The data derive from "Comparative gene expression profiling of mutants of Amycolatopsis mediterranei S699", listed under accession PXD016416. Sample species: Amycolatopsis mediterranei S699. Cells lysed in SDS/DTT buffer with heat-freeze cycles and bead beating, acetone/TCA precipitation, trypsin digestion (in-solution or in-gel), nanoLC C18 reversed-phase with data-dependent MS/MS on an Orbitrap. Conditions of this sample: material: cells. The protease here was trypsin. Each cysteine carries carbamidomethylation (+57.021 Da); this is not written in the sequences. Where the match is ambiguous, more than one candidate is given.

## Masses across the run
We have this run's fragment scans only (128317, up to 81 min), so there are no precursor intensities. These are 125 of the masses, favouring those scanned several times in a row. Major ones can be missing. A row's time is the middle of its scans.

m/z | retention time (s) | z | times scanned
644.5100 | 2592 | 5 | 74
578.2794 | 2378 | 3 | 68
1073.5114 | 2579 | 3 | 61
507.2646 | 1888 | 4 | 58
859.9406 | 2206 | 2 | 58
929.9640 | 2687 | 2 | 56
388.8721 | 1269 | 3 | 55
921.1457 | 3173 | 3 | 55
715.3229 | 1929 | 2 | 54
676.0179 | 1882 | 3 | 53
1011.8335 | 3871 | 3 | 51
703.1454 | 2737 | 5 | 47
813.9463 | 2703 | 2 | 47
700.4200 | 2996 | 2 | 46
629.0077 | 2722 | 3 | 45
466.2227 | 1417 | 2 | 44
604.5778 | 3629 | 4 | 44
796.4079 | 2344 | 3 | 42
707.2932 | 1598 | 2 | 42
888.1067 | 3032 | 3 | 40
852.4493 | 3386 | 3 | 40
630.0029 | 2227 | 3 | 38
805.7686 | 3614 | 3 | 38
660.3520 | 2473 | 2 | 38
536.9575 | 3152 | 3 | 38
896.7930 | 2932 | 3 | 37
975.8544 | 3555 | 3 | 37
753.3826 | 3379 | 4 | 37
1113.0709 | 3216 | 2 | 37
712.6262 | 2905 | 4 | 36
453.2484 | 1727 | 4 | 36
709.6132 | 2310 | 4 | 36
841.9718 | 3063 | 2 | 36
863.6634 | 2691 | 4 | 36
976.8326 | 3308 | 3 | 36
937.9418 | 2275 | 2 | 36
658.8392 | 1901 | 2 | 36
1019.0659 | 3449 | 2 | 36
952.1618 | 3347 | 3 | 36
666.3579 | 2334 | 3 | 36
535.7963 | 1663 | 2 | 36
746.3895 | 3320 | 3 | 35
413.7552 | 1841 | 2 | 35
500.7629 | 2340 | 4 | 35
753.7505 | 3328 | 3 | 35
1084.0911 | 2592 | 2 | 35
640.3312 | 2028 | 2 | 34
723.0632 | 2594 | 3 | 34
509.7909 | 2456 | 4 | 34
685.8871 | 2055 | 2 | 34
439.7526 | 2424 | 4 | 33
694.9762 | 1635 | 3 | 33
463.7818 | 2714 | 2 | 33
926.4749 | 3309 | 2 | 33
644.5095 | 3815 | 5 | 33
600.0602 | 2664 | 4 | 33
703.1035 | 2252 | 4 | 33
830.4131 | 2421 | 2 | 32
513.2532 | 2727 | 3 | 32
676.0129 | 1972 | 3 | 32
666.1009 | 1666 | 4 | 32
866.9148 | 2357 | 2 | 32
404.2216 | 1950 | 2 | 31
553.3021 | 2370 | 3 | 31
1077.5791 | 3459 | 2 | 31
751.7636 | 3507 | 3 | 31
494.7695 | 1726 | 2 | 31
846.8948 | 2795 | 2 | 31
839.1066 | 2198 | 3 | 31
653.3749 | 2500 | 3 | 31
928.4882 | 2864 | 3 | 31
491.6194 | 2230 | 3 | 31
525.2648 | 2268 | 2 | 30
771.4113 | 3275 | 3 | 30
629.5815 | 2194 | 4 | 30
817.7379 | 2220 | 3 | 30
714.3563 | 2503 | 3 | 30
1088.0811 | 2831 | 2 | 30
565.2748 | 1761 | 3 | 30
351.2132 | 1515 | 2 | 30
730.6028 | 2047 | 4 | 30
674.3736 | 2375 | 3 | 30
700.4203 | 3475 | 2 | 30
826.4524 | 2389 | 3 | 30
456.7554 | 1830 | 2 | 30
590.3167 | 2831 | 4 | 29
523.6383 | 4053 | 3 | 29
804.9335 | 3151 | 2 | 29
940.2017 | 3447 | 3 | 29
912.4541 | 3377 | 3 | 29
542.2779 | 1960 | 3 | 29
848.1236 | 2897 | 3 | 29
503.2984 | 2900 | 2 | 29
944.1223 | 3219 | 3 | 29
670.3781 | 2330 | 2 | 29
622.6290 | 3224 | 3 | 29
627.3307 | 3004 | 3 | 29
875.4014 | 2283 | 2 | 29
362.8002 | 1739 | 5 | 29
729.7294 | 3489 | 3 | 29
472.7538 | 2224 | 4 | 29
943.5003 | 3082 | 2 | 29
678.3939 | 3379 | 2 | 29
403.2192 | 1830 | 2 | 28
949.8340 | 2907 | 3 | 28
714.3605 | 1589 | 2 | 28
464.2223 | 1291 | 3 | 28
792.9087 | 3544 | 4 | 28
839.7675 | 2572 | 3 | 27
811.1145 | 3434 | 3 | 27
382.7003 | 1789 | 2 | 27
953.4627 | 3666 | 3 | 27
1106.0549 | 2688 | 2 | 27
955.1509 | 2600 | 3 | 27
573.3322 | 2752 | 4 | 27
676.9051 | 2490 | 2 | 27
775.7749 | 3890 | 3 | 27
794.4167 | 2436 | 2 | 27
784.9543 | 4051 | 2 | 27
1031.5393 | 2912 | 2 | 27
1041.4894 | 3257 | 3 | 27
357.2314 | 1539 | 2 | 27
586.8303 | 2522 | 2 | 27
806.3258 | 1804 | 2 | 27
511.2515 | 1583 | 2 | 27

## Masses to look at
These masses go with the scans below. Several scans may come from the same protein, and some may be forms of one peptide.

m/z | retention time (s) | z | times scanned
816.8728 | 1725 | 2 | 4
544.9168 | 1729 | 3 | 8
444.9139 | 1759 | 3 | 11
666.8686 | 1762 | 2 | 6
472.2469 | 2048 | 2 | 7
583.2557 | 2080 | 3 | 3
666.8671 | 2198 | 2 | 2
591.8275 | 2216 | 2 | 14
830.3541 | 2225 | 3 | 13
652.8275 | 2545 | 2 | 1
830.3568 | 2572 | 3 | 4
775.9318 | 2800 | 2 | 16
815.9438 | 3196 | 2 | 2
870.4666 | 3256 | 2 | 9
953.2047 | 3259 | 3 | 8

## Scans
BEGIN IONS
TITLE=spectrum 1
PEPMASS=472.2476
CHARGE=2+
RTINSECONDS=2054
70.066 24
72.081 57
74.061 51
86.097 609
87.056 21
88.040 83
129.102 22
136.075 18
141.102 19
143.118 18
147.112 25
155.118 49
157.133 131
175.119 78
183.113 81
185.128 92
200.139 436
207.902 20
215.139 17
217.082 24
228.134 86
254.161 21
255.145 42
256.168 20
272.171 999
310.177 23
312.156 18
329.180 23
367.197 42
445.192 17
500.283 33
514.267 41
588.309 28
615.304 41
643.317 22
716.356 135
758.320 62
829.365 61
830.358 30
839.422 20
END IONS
Likeliest peptide: NLTDLDPR [almost certain]
Protein: 3-oxoacyl-(Acyl carrier protein) synthase II (RAM_10670, A0A9R0NTZ9)
Fragment matches: P immonium 70.066, T immonium 74.061, L/I immonium 86.097, a1 87.056, D immonium 88.040, y1 175.119, a2 200.139, LT internal 215.139, TD internal 217.082, b2 228.134, y2-H2O 254.161, y2-NH3 255.145, y2 272.171, b3-NH3 312.156, b3 329.180, TDLD internal 445.192, y4 500.283, y5 615.304, y6 716.356

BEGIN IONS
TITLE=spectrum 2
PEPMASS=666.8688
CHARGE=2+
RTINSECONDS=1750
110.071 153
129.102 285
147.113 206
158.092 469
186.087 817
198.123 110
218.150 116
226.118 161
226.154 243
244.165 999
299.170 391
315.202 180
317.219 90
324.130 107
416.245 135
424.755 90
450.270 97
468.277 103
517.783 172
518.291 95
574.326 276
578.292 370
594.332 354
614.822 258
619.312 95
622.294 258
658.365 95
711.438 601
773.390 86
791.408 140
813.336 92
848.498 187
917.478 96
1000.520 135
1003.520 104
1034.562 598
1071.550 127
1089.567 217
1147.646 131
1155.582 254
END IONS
Likeliest peptide: NAIGEHPVVTAPK [almost certain]
Protein: 3-oxoacyl-(Acyl carrier protein) synthase II (RAM_10670, A0A9R0NTZ9)
Fragment matches: H immonium 110.071, y1-H2O 129.102, y1 147.113, a2 158.092, b2 186.087, y2-H2O 226.154, y2 244.165, b3 299.170, y3 315.202, GEH internal 324.130, y4 416.245, y8++ 424.755, y10++ 517.783, y11++ 574.326, b6 622.294, y7 711.438, y8 848.498, b9 917.478, b10-H2O 1000.520, y10 1034.562, b11-H2O 1071.550, b11 1089.567, y11 1147.646

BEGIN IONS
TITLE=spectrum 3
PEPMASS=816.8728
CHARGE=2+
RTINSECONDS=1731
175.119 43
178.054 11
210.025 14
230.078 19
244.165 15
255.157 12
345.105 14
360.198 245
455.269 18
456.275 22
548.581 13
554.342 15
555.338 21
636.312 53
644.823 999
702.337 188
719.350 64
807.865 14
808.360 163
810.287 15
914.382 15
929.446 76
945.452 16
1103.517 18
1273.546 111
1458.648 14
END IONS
Likeliest peptide: NDDPASASRPFDANR [highly likely]
Protein: 3-oxoacyl-(Acyl carrier protein) synthase II (RAM_10670, A0A9R0NTZ9)
Fragment matches: y1 175.119, b2 230.078, b3 345.105, y3 360.198, y12-NH3++ 636.312, y12++ 644.823, y13++ 702.337, y6 719.350, parent-H2O++ 807.865, parent-NH3++ 808.360, y8-NH3 945.452, y10-NH3 1103.517, b12 1273.546

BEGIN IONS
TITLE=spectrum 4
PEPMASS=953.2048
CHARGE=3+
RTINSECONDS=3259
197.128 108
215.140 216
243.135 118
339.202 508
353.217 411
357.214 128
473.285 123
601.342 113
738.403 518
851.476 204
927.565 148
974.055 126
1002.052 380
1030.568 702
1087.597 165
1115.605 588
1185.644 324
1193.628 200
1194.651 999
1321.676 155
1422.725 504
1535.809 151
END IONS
Likeliest peptide: LGVSIGTGIGGPVTLLTQNDLLHQQGLR [highly likely]
Protein: 3-oxoacyl-(Acyl carrier protein) synthase II (RAM_10670, A0A9R0NTZ9)
Fragment matches: PV internal 197.128, TL internal 215.140, b4-H2O 339.202, b4 357.214, y4 473.285, y5 601.342, y6 738.403, y7 851.476, y18++ 1002.052, y19++ 1030.568, y21++ 1115.605, y23-H2O++ 1185.644, y10 1193.628, y23++ 1194.651, y11 1321.676, y12 1422.725, y13 1535.809

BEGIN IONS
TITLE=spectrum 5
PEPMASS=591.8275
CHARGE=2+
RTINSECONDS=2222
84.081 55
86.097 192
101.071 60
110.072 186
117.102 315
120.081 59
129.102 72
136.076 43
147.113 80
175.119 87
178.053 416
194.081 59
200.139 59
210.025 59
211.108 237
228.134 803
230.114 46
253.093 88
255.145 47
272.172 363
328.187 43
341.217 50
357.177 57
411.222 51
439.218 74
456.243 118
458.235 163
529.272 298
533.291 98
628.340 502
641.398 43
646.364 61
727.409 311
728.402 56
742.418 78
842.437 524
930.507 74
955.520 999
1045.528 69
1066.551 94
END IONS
Likeliest peptide: VQLDVVAGEPR [almost certain]
Protein: 3-oxoacyl-(Acyl carrier protein) synthase II (RAM_10670, A0A9R0NTZ9)
Fragment matches: L/I immonium 86.097, Q immonium 101.071, y1 175.119, a2 200.139, b2-NH3 211.108, b2 228.134, y2-NH3 255.145, y2 272.172, LDV internal 328.187, b3 341.217, QLD internal 357.177, b4-NH3 439.218, b4 456.243, y4 458.235, y5 529.272, y10-H2O++ 533.291, y6 628.340, y7 727.409, y8 842.437, y9 955.520, y10-NH3 1066.551

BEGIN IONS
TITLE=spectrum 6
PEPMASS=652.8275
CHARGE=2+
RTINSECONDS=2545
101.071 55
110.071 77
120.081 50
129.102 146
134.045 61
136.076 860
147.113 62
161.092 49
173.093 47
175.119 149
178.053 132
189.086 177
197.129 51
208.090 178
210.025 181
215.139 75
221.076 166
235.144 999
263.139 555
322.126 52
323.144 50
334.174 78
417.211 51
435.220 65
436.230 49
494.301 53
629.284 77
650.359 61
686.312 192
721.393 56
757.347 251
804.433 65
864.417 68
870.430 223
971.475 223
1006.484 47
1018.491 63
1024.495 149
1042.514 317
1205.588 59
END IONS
Likeliest peptide: VYATIAGHGITSD [almost certain]
Protein: 3-oxoacyl-(Acyl carrier protein) synthase II (RAM_10670, A0A9R0NTZ9)
Fragment matches: H immonium 110.071, y1 134.045, Y immonium 136.076, TS-CO internal 161.092, AT internal 173.093, TS internal 189.086, TI-H2O internal 197.129, TI internal 215.139, y2 221.076, a2 235.144, b2 263.139, y3 322.126, AGHG internal 323.144, b3 334.174, b4-H2O 417.211, b4 435.220, y6 629.284, y7 686.312, y8 757.347, b9 870.430, y10 971.475, y11-H2O 1024.495, y11 1042.514, y12 1205.588

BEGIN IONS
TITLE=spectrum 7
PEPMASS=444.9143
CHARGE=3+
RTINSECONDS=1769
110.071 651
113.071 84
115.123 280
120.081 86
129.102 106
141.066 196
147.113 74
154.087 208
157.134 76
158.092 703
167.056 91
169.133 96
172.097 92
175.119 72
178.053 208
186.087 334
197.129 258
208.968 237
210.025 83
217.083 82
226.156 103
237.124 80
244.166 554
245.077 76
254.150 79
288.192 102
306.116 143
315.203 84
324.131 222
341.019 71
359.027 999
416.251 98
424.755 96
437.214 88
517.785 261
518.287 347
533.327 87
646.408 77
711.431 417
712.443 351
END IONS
The same neutral mass as scan 2, at another charge and at about the same time. Shared peaks include that scan's b2, y1, y2, y3, y4, y8++ and y10++.
Likeliest peptide: NAIGEHPVVTAPK [almost certain]
Protein: 3-oxoacyl-(Acyl carrier protein) synthase II (RAM_10670, A0A9R0NTZ9)
Fragment matches: H immonium 110.071, y1-H2O 129.102, y1 147.113, a2 158.092, b2 186.087, y2-H2O 226.156, y2 244.166, y3 315.203, GEH internal 324.131, y4 416.251, y8++ 424.755, IGEH internal 437.214, y10++ 517.785

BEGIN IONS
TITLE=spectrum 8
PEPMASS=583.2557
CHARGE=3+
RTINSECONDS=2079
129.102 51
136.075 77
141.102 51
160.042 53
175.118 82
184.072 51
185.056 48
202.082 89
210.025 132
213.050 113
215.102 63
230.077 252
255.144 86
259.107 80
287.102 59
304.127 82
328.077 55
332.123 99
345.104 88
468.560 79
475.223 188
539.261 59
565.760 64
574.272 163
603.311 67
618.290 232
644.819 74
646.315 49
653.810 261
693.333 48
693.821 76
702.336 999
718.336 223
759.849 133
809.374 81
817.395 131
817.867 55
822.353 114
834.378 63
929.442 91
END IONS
Against scan 3, this peptide measures about 115.01 Da heavier. The peaks in common include scan 3's b2 and b3. Moved by the same mass, divided by the ion's charge: scan 3's y3 to 475.223 (y4 here), y6 to 834.378 (y7 here), y12++ to 702.336 (y13++ here), y13++ to 759.849 (y14++ here).
Likeliest peptide: NDDPASASRPFDANRD [highly likely]
Protein: 3-oxoacyl-(Acyl carrier protein) synthase II (RAM_10670, A0A9R0NTZ9)
Fragment matches: a2 202.082, b2-NH3 213.050, b2 230.077, b3-NH3 328.077, b3 345.104, y13+++ 468.560, y4 475.223, y9++ 539.261, y11++ 618.290, y12++ 653.810, y13-H2O++ 693.333, y13-NH3++ 693.821, y13++ 702.336, y14++ 759.849, y7 834.378

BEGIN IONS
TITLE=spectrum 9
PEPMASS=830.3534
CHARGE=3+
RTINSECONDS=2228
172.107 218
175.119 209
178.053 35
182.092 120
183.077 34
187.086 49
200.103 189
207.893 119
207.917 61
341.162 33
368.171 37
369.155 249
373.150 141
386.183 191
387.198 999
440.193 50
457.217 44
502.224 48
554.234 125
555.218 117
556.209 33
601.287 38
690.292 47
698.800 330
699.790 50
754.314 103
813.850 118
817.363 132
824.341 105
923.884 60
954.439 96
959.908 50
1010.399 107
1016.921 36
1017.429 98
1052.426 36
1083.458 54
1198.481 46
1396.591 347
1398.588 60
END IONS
Likeliest peptide: QAWADAGYTEPTDEHTDVDPDR [almost certain]
Protein: 3-oxoacyl-(Acyl carrier protein) synthase II (RAM_10670, A0A9R0NTZ9)
Fragment matches: a2 172.107, y1 175.119, b2-H2O 182.092, b2-NH3 183.077, b2 200.103, b3-H2O 368.171, b3-NH3 369.155, WAD internal 373.150, b3 386.183, y3 387.198, b4-NH3 440.193, b4 457.217, y4 502.224, b5-H2O 554.234, b5-NH3 555.218, y5 601.287, y12-NH3++ 690.292, y12++ 698.800, y13-H2O++ 754.314, y14++ 813.850, y7 817.363, parent-H2O+++ 824.341, y16++ 923.884, y8 954.439, y18++ 1016.921, y19++ 1052.426, y9 1083.458, y10 1198.481, y12 1396.591

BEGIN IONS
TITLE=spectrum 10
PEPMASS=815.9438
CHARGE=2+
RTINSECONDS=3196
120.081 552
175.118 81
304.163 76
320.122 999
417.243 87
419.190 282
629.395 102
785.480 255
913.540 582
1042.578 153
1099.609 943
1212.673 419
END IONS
Likeliest peptide: DGFVLGEGAGVVILER [almost certain]
Protein: 3-oxoacyl-(Acyl carrier protein) synthase II (RAM_10670, A0A9R0NTZ9)
Fragment matches: F immonium 120.081, y1 175.118, y2 304.163, b3 320.122, y3 417.243, b4 419.190, y5 629.395, y7 785.480, y9 913.540, y10 1042.578, y11 1099.609

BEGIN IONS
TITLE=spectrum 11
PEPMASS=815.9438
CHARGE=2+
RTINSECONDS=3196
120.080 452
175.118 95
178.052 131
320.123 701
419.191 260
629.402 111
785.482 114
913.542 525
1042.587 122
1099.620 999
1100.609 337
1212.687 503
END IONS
The same precursor as scan 10 and at about the same time. The peaks in common include that scan's b3, b4, y1, y5, y7, y9, y10 and y11.
Likeliest peptide: DGFVLGEGAGVVILER [almost certain]
Protein: 3-oxoacyl-(Acyl carrier protein) synthase II (RAM_10670, A0A9R0NTZ9)
Fragment matches: F immonium 120.080, y1 175.118, b3 320.123, b4 419.191, y5 629.402, y7 785.482, y9 913.542, y10 1042.587, y11 1099.620, y12 1212.687

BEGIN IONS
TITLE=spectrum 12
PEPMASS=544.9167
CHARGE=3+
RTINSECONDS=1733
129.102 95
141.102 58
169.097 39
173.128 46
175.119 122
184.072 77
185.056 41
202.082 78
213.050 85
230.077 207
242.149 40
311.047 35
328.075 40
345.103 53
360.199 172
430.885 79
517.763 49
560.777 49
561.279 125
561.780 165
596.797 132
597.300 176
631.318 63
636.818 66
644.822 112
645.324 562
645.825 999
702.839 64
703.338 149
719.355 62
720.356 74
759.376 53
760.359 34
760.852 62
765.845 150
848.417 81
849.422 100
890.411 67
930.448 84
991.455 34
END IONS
Same neutral mass as scan 3, at another charge and at about the same time. Shared peaks include that scan's b2, b3, y1, y3 and y12++.
Likeliest peptide: NDDPASASRPFDANR [highly likely]
Protein: 3-oxoacyl-(Acyl carrier protein) synthase II (RAM_10670, A0A9R0NTZ9)
Fragment matches: y1 175.119, a2 202.082, b2-NH3 213.050, b2 230.077, b3-NH3 328.075, b3 345.103, y3 360.199, y10++ 560.777, y12++ 644.822

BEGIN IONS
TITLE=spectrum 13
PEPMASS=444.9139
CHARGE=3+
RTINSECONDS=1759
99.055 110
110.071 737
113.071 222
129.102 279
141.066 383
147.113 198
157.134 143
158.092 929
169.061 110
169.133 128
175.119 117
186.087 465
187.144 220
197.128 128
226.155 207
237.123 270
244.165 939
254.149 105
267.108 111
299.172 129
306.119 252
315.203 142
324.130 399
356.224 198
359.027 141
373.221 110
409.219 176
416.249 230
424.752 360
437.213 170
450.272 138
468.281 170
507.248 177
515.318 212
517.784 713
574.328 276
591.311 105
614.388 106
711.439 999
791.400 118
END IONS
Same precursor as scan 7 and at about the same time. Recurring here: scan 7's b2, y1, y2, y3, y4, y8++ and y10++.
Likeliest peptide: NAIGEHPVVTAPK [almost certain]
Protein: 3-oxoacyl-(Acyl carrier protein) synthase II (RAM_10670, A0A9R0NTZ9)
Fragment matches: H immonium 110.071, y1-H2O 129.102, y1 147.113, a2 158.092, b2-NH3 169.061, PV-CO internal 169.133, b2 186.087, PV internal 197.128, y2-H2O 226.155, y2 244.165, EH internal 267.108, b3 299.172, GEH-H2O internal 306.119, y3 315.203, GEH internal 324.130, y7++ 356.224, y4 416.249, y8++ 424.752, IGEH internal 437.213, PVVTA internal 468.281, y5 515.318, y10++ 517.784, y11++ 574.328, y6 614.388, y7 711.439

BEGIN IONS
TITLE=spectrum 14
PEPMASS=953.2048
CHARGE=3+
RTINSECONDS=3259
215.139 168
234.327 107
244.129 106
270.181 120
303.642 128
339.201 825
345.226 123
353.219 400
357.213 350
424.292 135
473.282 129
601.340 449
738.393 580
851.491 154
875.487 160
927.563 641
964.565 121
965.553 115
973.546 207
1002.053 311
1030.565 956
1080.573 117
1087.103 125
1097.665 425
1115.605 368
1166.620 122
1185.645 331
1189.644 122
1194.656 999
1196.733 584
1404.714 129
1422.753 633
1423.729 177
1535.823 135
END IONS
Same precursor as scan 4 and at about the same time. Recurring here: that scan's y6, y7, y12, y13, y18++, y19++, y21++ and y23++.
Likeliest peptide: LGVSIGTGIGGPVTLLTQNDLLHQQGLR [almost certain]
Protein: 3-oxoacyl-(Acyl carrier protein) synthase II (RAM_10670, A0A9R0NTZ9)
Fragment matches: TL internal 215.139, GVS internal 244.129, b3 270.181, b4-H2O 339.201, y3 345.226, b4 357.213, y4 473.282, y5 601.340, y6 738.393, y7 851.491, y15++ 875.487, y8 964.565, y17++ 973.546, y18++ 1002.053, y19++ 1030.565, y20++ 1087.103, y21++ 1115.605, y23-H2O++ 1185.645, y23++ 1194.656, y12-H2O 1404.714, y12 1422.753, y13 1535.823

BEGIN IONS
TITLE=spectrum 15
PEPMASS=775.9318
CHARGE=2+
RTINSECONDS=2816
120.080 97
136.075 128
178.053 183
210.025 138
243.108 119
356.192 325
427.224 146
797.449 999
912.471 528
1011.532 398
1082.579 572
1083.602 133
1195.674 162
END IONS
Likeliest peptide: IGGQLAVDPSEVLPR [highly likely]
Protein: 3-oxoacyl-(Acyl carrier protein) synthase II (RAM_10670, A0A9R0NTZ9)
Fragment matches: GGQ internal 243.108, b4 356.192, y7 797.449, y8 912.471, y9 1011.532, y10 1082.579, y11 1195.674

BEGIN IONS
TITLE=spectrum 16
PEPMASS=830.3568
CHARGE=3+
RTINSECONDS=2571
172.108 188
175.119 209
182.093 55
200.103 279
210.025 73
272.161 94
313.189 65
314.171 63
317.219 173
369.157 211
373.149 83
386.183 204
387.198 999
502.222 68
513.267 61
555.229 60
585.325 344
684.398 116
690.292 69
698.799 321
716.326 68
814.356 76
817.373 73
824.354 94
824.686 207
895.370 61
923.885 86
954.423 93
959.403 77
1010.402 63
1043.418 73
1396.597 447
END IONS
Same precursor as scan 9, but 6 min later. Shared peaks include scan 9's y1, y3, y4, y7, y8, y12, y12++ and y16++.
Likeliest peptide: QAWADAGYTEPTDEHTDVDPDR [almost certain]
Protein: 3-oxoacyl-(Acyl carrier protein) synthase II (RAM_10670, A0A9R0NTZ9)
Fragment matches: a2 172.108, y1 175.119, b2-H2O 182.093, b2 200.103, b3-NH3 369.157, WAD internal 373.149, b3 386.183, y3 387.198, y4 502.222, b5-NH3 555.229, y12-NH3++ 690.292, y12++ 698.799, y6 716.326, y7 817.373, parent-H2O+++ 824.354, parent-NH3+++ 824.686, y15++ 895.370, y16++ 923.885, y8 954.423, y17++ 959.403, b19-NH3++ 1043.418, y12 1396.597

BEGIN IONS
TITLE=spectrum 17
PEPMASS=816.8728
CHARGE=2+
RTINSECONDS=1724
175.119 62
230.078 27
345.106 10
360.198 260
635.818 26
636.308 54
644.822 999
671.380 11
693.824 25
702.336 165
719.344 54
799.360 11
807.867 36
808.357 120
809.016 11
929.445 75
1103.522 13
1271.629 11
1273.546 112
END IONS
Same precursor as scan 3 and at about the same time. Recurring here: scan 3's b2, b3, b12, y1, y3, y6, y12++ and y13++.
Likeliest peptide: NDDPASASRPFDANR [highly likely]
Protein: 3-oxoacyl-(Acyl carrier protein) synthase II (RAM_10670, A0A9R0NTZ9)
Fragment matches: y1 175.119, b2 230.078, b3 345.106, y3 360.198, y12-H2O++ 635.818, y12-NH3++ 636.308, y12++ 644.822, y13-NH3++ 693.824, y13++ 702.336, y6 719.344, parent-H2O++ 807.867, parent-NH3++ 808.357, y10-NH3 1103.522, b12 1273.546

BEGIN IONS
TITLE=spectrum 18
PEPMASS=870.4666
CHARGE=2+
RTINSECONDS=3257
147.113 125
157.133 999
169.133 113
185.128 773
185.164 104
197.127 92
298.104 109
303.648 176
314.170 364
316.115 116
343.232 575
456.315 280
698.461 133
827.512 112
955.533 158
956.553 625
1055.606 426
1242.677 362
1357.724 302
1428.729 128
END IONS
Likeliest peptide: AIEADWVEELQLPVK [highly likely]
Protein: 3-oxoacyl-(Acyl carrier protein) synthase II (RAM_10670, A0A9R0NTZ9)
Fragment matches: y1 147.113, a2 157.133, PV-CO internal 169.133, b2 185.128, PV internal 197.127, EAD-H2O internal 298.104, b3 314.170, EAD internal 316.115, y3 343.232, y4 456.315, y8 955.533

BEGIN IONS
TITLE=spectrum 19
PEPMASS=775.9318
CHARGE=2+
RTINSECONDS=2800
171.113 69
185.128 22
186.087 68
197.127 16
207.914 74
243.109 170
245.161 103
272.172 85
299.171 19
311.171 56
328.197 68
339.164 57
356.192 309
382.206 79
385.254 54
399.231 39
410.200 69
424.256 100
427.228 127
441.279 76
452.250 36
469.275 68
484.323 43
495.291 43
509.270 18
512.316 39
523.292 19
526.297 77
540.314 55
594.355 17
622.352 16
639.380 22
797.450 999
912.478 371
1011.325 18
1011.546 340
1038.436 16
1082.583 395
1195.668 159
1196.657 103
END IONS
The same precursor as scan 15 and at about the same time. Shared peaks include that scan's b4, y7, y8, y9, y10 and y11.
Likeliest peptide: IGGQLAVDPSEVLPR [almost certain]
Protein: 3-oxoacyl-(Acyl carrier protein) synthase II (RAM_10670, A0A9R0NTZ9)
Fragment matches: b2 171.113, LA internal 185.128, GQ internal 186.087, GGQ internal 243.109, y2 272.172, GQL internal 299.171, a4 328.197, b4-NH3 339.164, b4 356.192, y3 385.254, y7++ 399.231, a5 441.279, b5-NH3 452.250, b5 469.275, y4 484.323, a6 512.316, b6-NH3 523.292, b6 540.314, b7-NH3 622.352, b7 639.380, y7 797.450, y8 912.478, y9 1011.546, y10 1082.583, y11 1195.668

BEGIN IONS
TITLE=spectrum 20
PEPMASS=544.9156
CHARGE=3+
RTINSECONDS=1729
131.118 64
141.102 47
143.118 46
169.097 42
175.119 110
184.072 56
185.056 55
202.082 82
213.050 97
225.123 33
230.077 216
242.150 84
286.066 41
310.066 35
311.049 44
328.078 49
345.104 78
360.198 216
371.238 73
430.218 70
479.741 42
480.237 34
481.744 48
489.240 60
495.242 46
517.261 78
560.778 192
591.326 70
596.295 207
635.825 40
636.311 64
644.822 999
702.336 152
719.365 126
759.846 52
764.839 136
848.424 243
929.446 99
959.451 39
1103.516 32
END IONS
The same precursor as scan 12 and at about the same time. Recurring here: that scan's b2, b3, y1, y3, y10++ and y12++.
Likeliest peptide: NDDPASASRPFDANR [almost certain]
Protein: 3-oxoacyl-(Acyl carrier protein) synthase II (RAM_10670, A0A9R0NTZ9)
Fragment matches: PA-CO internal 141.102, PA internal 169.097, y1 175.119, a2 202.082, b2-NH3 213.050, b2 230.077, b3-NH3 328.078, b3 345.104, y3 360.198, y12+++ 430.218, y8++ 481.744, y9++ 517.261, y10++ 560.778, y11++ 596.295, y12-NH3++ 636.311, y12++ 644.822, y13++ 702.336, y14++ 759.846, y10-NH3 1103.516

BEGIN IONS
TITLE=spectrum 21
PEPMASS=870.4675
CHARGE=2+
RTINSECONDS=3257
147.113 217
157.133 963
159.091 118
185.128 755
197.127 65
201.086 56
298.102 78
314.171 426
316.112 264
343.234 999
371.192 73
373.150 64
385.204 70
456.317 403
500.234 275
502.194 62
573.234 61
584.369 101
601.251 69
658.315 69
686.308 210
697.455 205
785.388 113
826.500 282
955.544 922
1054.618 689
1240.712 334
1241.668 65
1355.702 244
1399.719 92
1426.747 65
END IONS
The same precursor as scan 18 and at about the same time. The peaks in common include that scan's b2, b3, y1, y3, y4 and y8.
Likeliest peptide: AIEADWVEELQLPVK [almost certain]
Protein: 3-oxoacyl-(Acyl carrier protein) synthase II (RAM_10670, A0A9R0NTZ9)
Fragment matches: y1 147.113, a2 157.133, W immonium 159.091, b2 185.128, PV internal 197.127, EA internal 201.086, EAD-H2O internal 298.102, b3 314.171, EAD internal 316.112, y3 343.234, ELQ internal 371.192, ADW internal 373.150, b4 385.204, y4 456.317, b5 500.234, EADW internal 502.194, y5 584.369, a6 658.315, b6 686.308, y6 697.455, b7 785.388, y7 826.500, y8 955.544, y9 1054.618, y10 1240.712, y11 1355.702, y12 1426.747

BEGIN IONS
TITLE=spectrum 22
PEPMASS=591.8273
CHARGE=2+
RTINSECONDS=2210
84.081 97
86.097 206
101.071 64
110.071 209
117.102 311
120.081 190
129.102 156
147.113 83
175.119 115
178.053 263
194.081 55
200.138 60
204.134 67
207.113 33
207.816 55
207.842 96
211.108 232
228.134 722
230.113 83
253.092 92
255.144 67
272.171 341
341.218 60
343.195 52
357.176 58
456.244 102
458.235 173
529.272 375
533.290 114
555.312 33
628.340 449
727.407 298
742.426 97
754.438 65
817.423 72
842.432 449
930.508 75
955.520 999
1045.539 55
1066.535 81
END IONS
The same precursor as scan 5 and at about the same time. Recurring here: that scan's y1, y2, y4, y5, y6, y7, y8 and y9.
Likeliest peptide: VQLDVVAGEPR [almost certain]
Protein: 3-oxoacyl-(Acyl carrier protein) synthase II (RAM_10670, A0A9R0NTZ9)
Fragment matches: L/I immonium 86.097, Q immonium 101.071, y1 175.119, a2 200.138, b2-NH3 211.108, b2 228.134, y2-NH3 255.144, y2 272.171, b3 341.218, QLD internal 357.176, b4 456.244, y4 458.235, y5 529.272, y10-H2O++ 533.290, b5 555.312, y6 628.340, y7 727.407, y8 842.432, y9 955.520

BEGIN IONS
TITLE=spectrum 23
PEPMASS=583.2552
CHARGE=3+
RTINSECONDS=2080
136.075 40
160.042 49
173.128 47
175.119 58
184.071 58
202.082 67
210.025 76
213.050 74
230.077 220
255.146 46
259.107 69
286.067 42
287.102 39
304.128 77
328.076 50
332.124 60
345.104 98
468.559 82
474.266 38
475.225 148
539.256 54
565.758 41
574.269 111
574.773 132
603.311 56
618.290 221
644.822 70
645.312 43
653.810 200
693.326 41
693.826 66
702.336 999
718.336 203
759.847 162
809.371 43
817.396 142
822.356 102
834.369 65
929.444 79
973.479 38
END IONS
Same precursor as scan 8 and at about the same time. Recurring here: that scan's y4, y7, y9++, y11++, y12++, y13++, y13+++ and y14++.
Likeliest peptide: NDDPASASRPFDANRD [highly likely]
Protein: 3-oxoacyl-(Acyl carrier protein) synthase II (RAM_10670, A0A9R0NTZ9)
Fragment matches: a2 202.082, b2-NH3 213.050, b2 230.077, b3-NH3 328.076, b3 345.104, y13+++ 468.559, y4 475.225, y9++ 539.256, y10++ 574.773, y11++ 618.290, y12++ 653.810, y13-H2O++ 693.326, y13-NH3++ 693.826, y13++ 702.336, y14++ 759.847, y7 834.369

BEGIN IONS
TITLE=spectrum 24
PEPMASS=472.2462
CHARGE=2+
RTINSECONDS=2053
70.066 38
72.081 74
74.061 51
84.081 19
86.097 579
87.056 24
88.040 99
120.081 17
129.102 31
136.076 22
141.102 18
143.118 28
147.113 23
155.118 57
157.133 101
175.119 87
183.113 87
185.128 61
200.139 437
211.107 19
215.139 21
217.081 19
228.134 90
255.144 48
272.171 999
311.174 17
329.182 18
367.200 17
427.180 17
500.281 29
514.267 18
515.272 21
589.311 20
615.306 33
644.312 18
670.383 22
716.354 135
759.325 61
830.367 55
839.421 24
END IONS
The same precursor as scan 1 and at about the same time. Recurring here: scan 1's b2, b3, y1, y2, y4, y5 and y6.
Likeliest peptide: NLTDLDPR [almost certain]
Protein: 3-oxoacyl-(Acyl carrier protein) synthase II (RAM_10670, A0A9R0NTZ9)
Fragment matches: P immonium 70.066, T immonium 74.061, L/I immonium 86.097, a1 87.056, D immonium 88.040, y1 175.119, a2 200.139, b2-NH3 211.107, LT internal 215.139, TD internal 217.081, b2 228.134, y2-NH3 255.144, y2 272.171, b3-H2O 311.174, b3 329.182, b4-NH3 427.180, y4 500.281, y5 615.306, y6 716.354

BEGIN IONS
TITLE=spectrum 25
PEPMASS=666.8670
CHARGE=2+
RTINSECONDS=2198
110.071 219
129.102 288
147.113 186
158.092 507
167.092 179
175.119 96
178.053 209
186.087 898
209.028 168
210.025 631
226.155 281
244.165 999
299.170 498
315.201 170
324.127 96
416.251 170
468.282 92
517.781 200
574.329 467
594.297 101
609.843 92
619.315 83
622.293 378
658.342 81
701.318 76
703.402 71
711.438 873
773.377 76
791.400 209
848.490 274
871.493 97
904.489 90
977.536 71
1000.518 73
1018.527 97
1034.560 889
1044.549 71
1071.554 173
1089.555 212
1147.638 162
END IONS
Same neutral mass as scan 13, at another charge, but 7 min later. Recurring here: that scan's b3, y1, y2, y3, y4, y7, y10++ and y11++.
Likeliest peptide: NAIGEHPVVTAPK [almost certain]
Protein: 3-oxoacyl-(Acyl carrier protein) synthase II (RAM_10670, A0A9R0NTZ9)
Fragment matches: H immonium 110.071, y1-H2O 129.102, y1 147.113, a2 158.092, b2 186.087, y2-H2O 226.155, y2 244.165, b3 299.170, y3 315.201, GEH internal 324.127, y4 416.251, PVVTA internal 468.282, y10++ 517.781, y11++ 574.329, a6 594.297, y12++ 609.843, b6 622.293, y7 711.438, y8 848.490, y9 977.536, b10-H2O 1000.518, b10 1018.527, y10 1034.560, b11-H2O 1071.554, b11 1089.555, y11 1147.638

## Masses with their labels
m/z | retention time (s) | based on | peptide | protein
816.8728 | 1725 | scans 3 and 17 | NDDPASASRPFDANR | 3-oxoacyl-(Acyl carrier protein) synthase II (A0A9R0NTZ9)
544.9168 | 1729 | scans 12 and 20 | NDDPASASRPFDANR | 3-oxoacyl-(Acyl carrier protein) synthase II (A0A9R0NTZ9)
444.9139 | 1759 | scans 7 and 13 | NAIGEHPVVTAPK | 3-oxoacyl-(Acyl carrier protein) synthase II (A0A9R0NTZ9)
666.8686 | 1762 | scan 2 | NAIGEHPVVTAPK | 3-oxoacyl-(Acyl carrier protein) synthase II (A0A9R0NTZ9)
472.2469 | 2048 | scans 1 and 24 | NLTDLDPR | 3-oxoacyl-(Acyl carrier protein) synthase II (A0A9R0NTZ9)
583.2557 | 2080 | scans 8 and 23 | NDDPASASRPFDANRD | 3-oxoacyl-(Acyl carrier protein) synthase II (A0A9R0NTZ9)
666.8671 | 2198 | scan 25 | NAIGEHPVVTAPK | 3-oxoacyl-(Acyl carrier protein) synthase II (A0A9R0NTZ9)
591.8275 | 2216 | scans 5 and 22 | VQLDVVAGEPR | 3-oxoacyl-(Acyl carrier protein) synthase II (A0A9R0NTZ9)
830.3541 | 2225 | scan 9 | QAWADAGYTEPTDEHTDVDPDR | 3-oxoacyl-(Acyl carrier protein) synthase II (A0A9R0NTZ9)
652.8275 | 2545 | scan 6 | VYATIAGHGITSD | 3-oxoacyl-(Acyl carrier protein) synthase II (A0A9R0NTZ9)
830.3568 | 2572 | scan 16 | QAWADAGYTEPTDEHTDVDPDR | 3-oxoacyl-(Acyl carrier protein) synthase II (A0A9R0NTZ9)
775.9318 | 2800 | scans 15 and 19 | IGGQLAVDPSEVLPR | 3-oxoacyl-(Acyl carrier protein) synthase II (A0A9R0NTZ9)
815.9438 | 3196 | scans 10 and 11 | DGFVLGEGAGVVILER | 3-oxoacyl-(Acyl carrier protein) synthase II (A0A9R0NTZ9)
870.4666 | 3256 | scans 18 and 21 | AIEADWVEELQLPVK | 3-oxoacyl-(Acyl carrier protein) synthase II (A0A9R0NTZ9)
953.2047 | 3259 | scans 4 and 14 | LGVSIGTGIGGPVTLLTQNDLLHQQGLR | 3-oxoacyl-(Acyl carrier protein) synthase II (A0A9R0NTZ9)

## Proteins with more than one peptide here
- Scans 1, 2, 3, 4, 5, 6, 7, 8, 9, 10, 11, 12, 13, 14, 15, 16, 17, 18, 19, 20, 21, 22, 23, 24 and 25: 11 peptides of 3-oxoacyl-(Acyl carrier protein) synthase II (RAM_10670, A0A9R0NTZ9). These scans cover residues 37-66, 85-134, 219-249, 260-272, 327-339 and 371-389 of its 414 residues.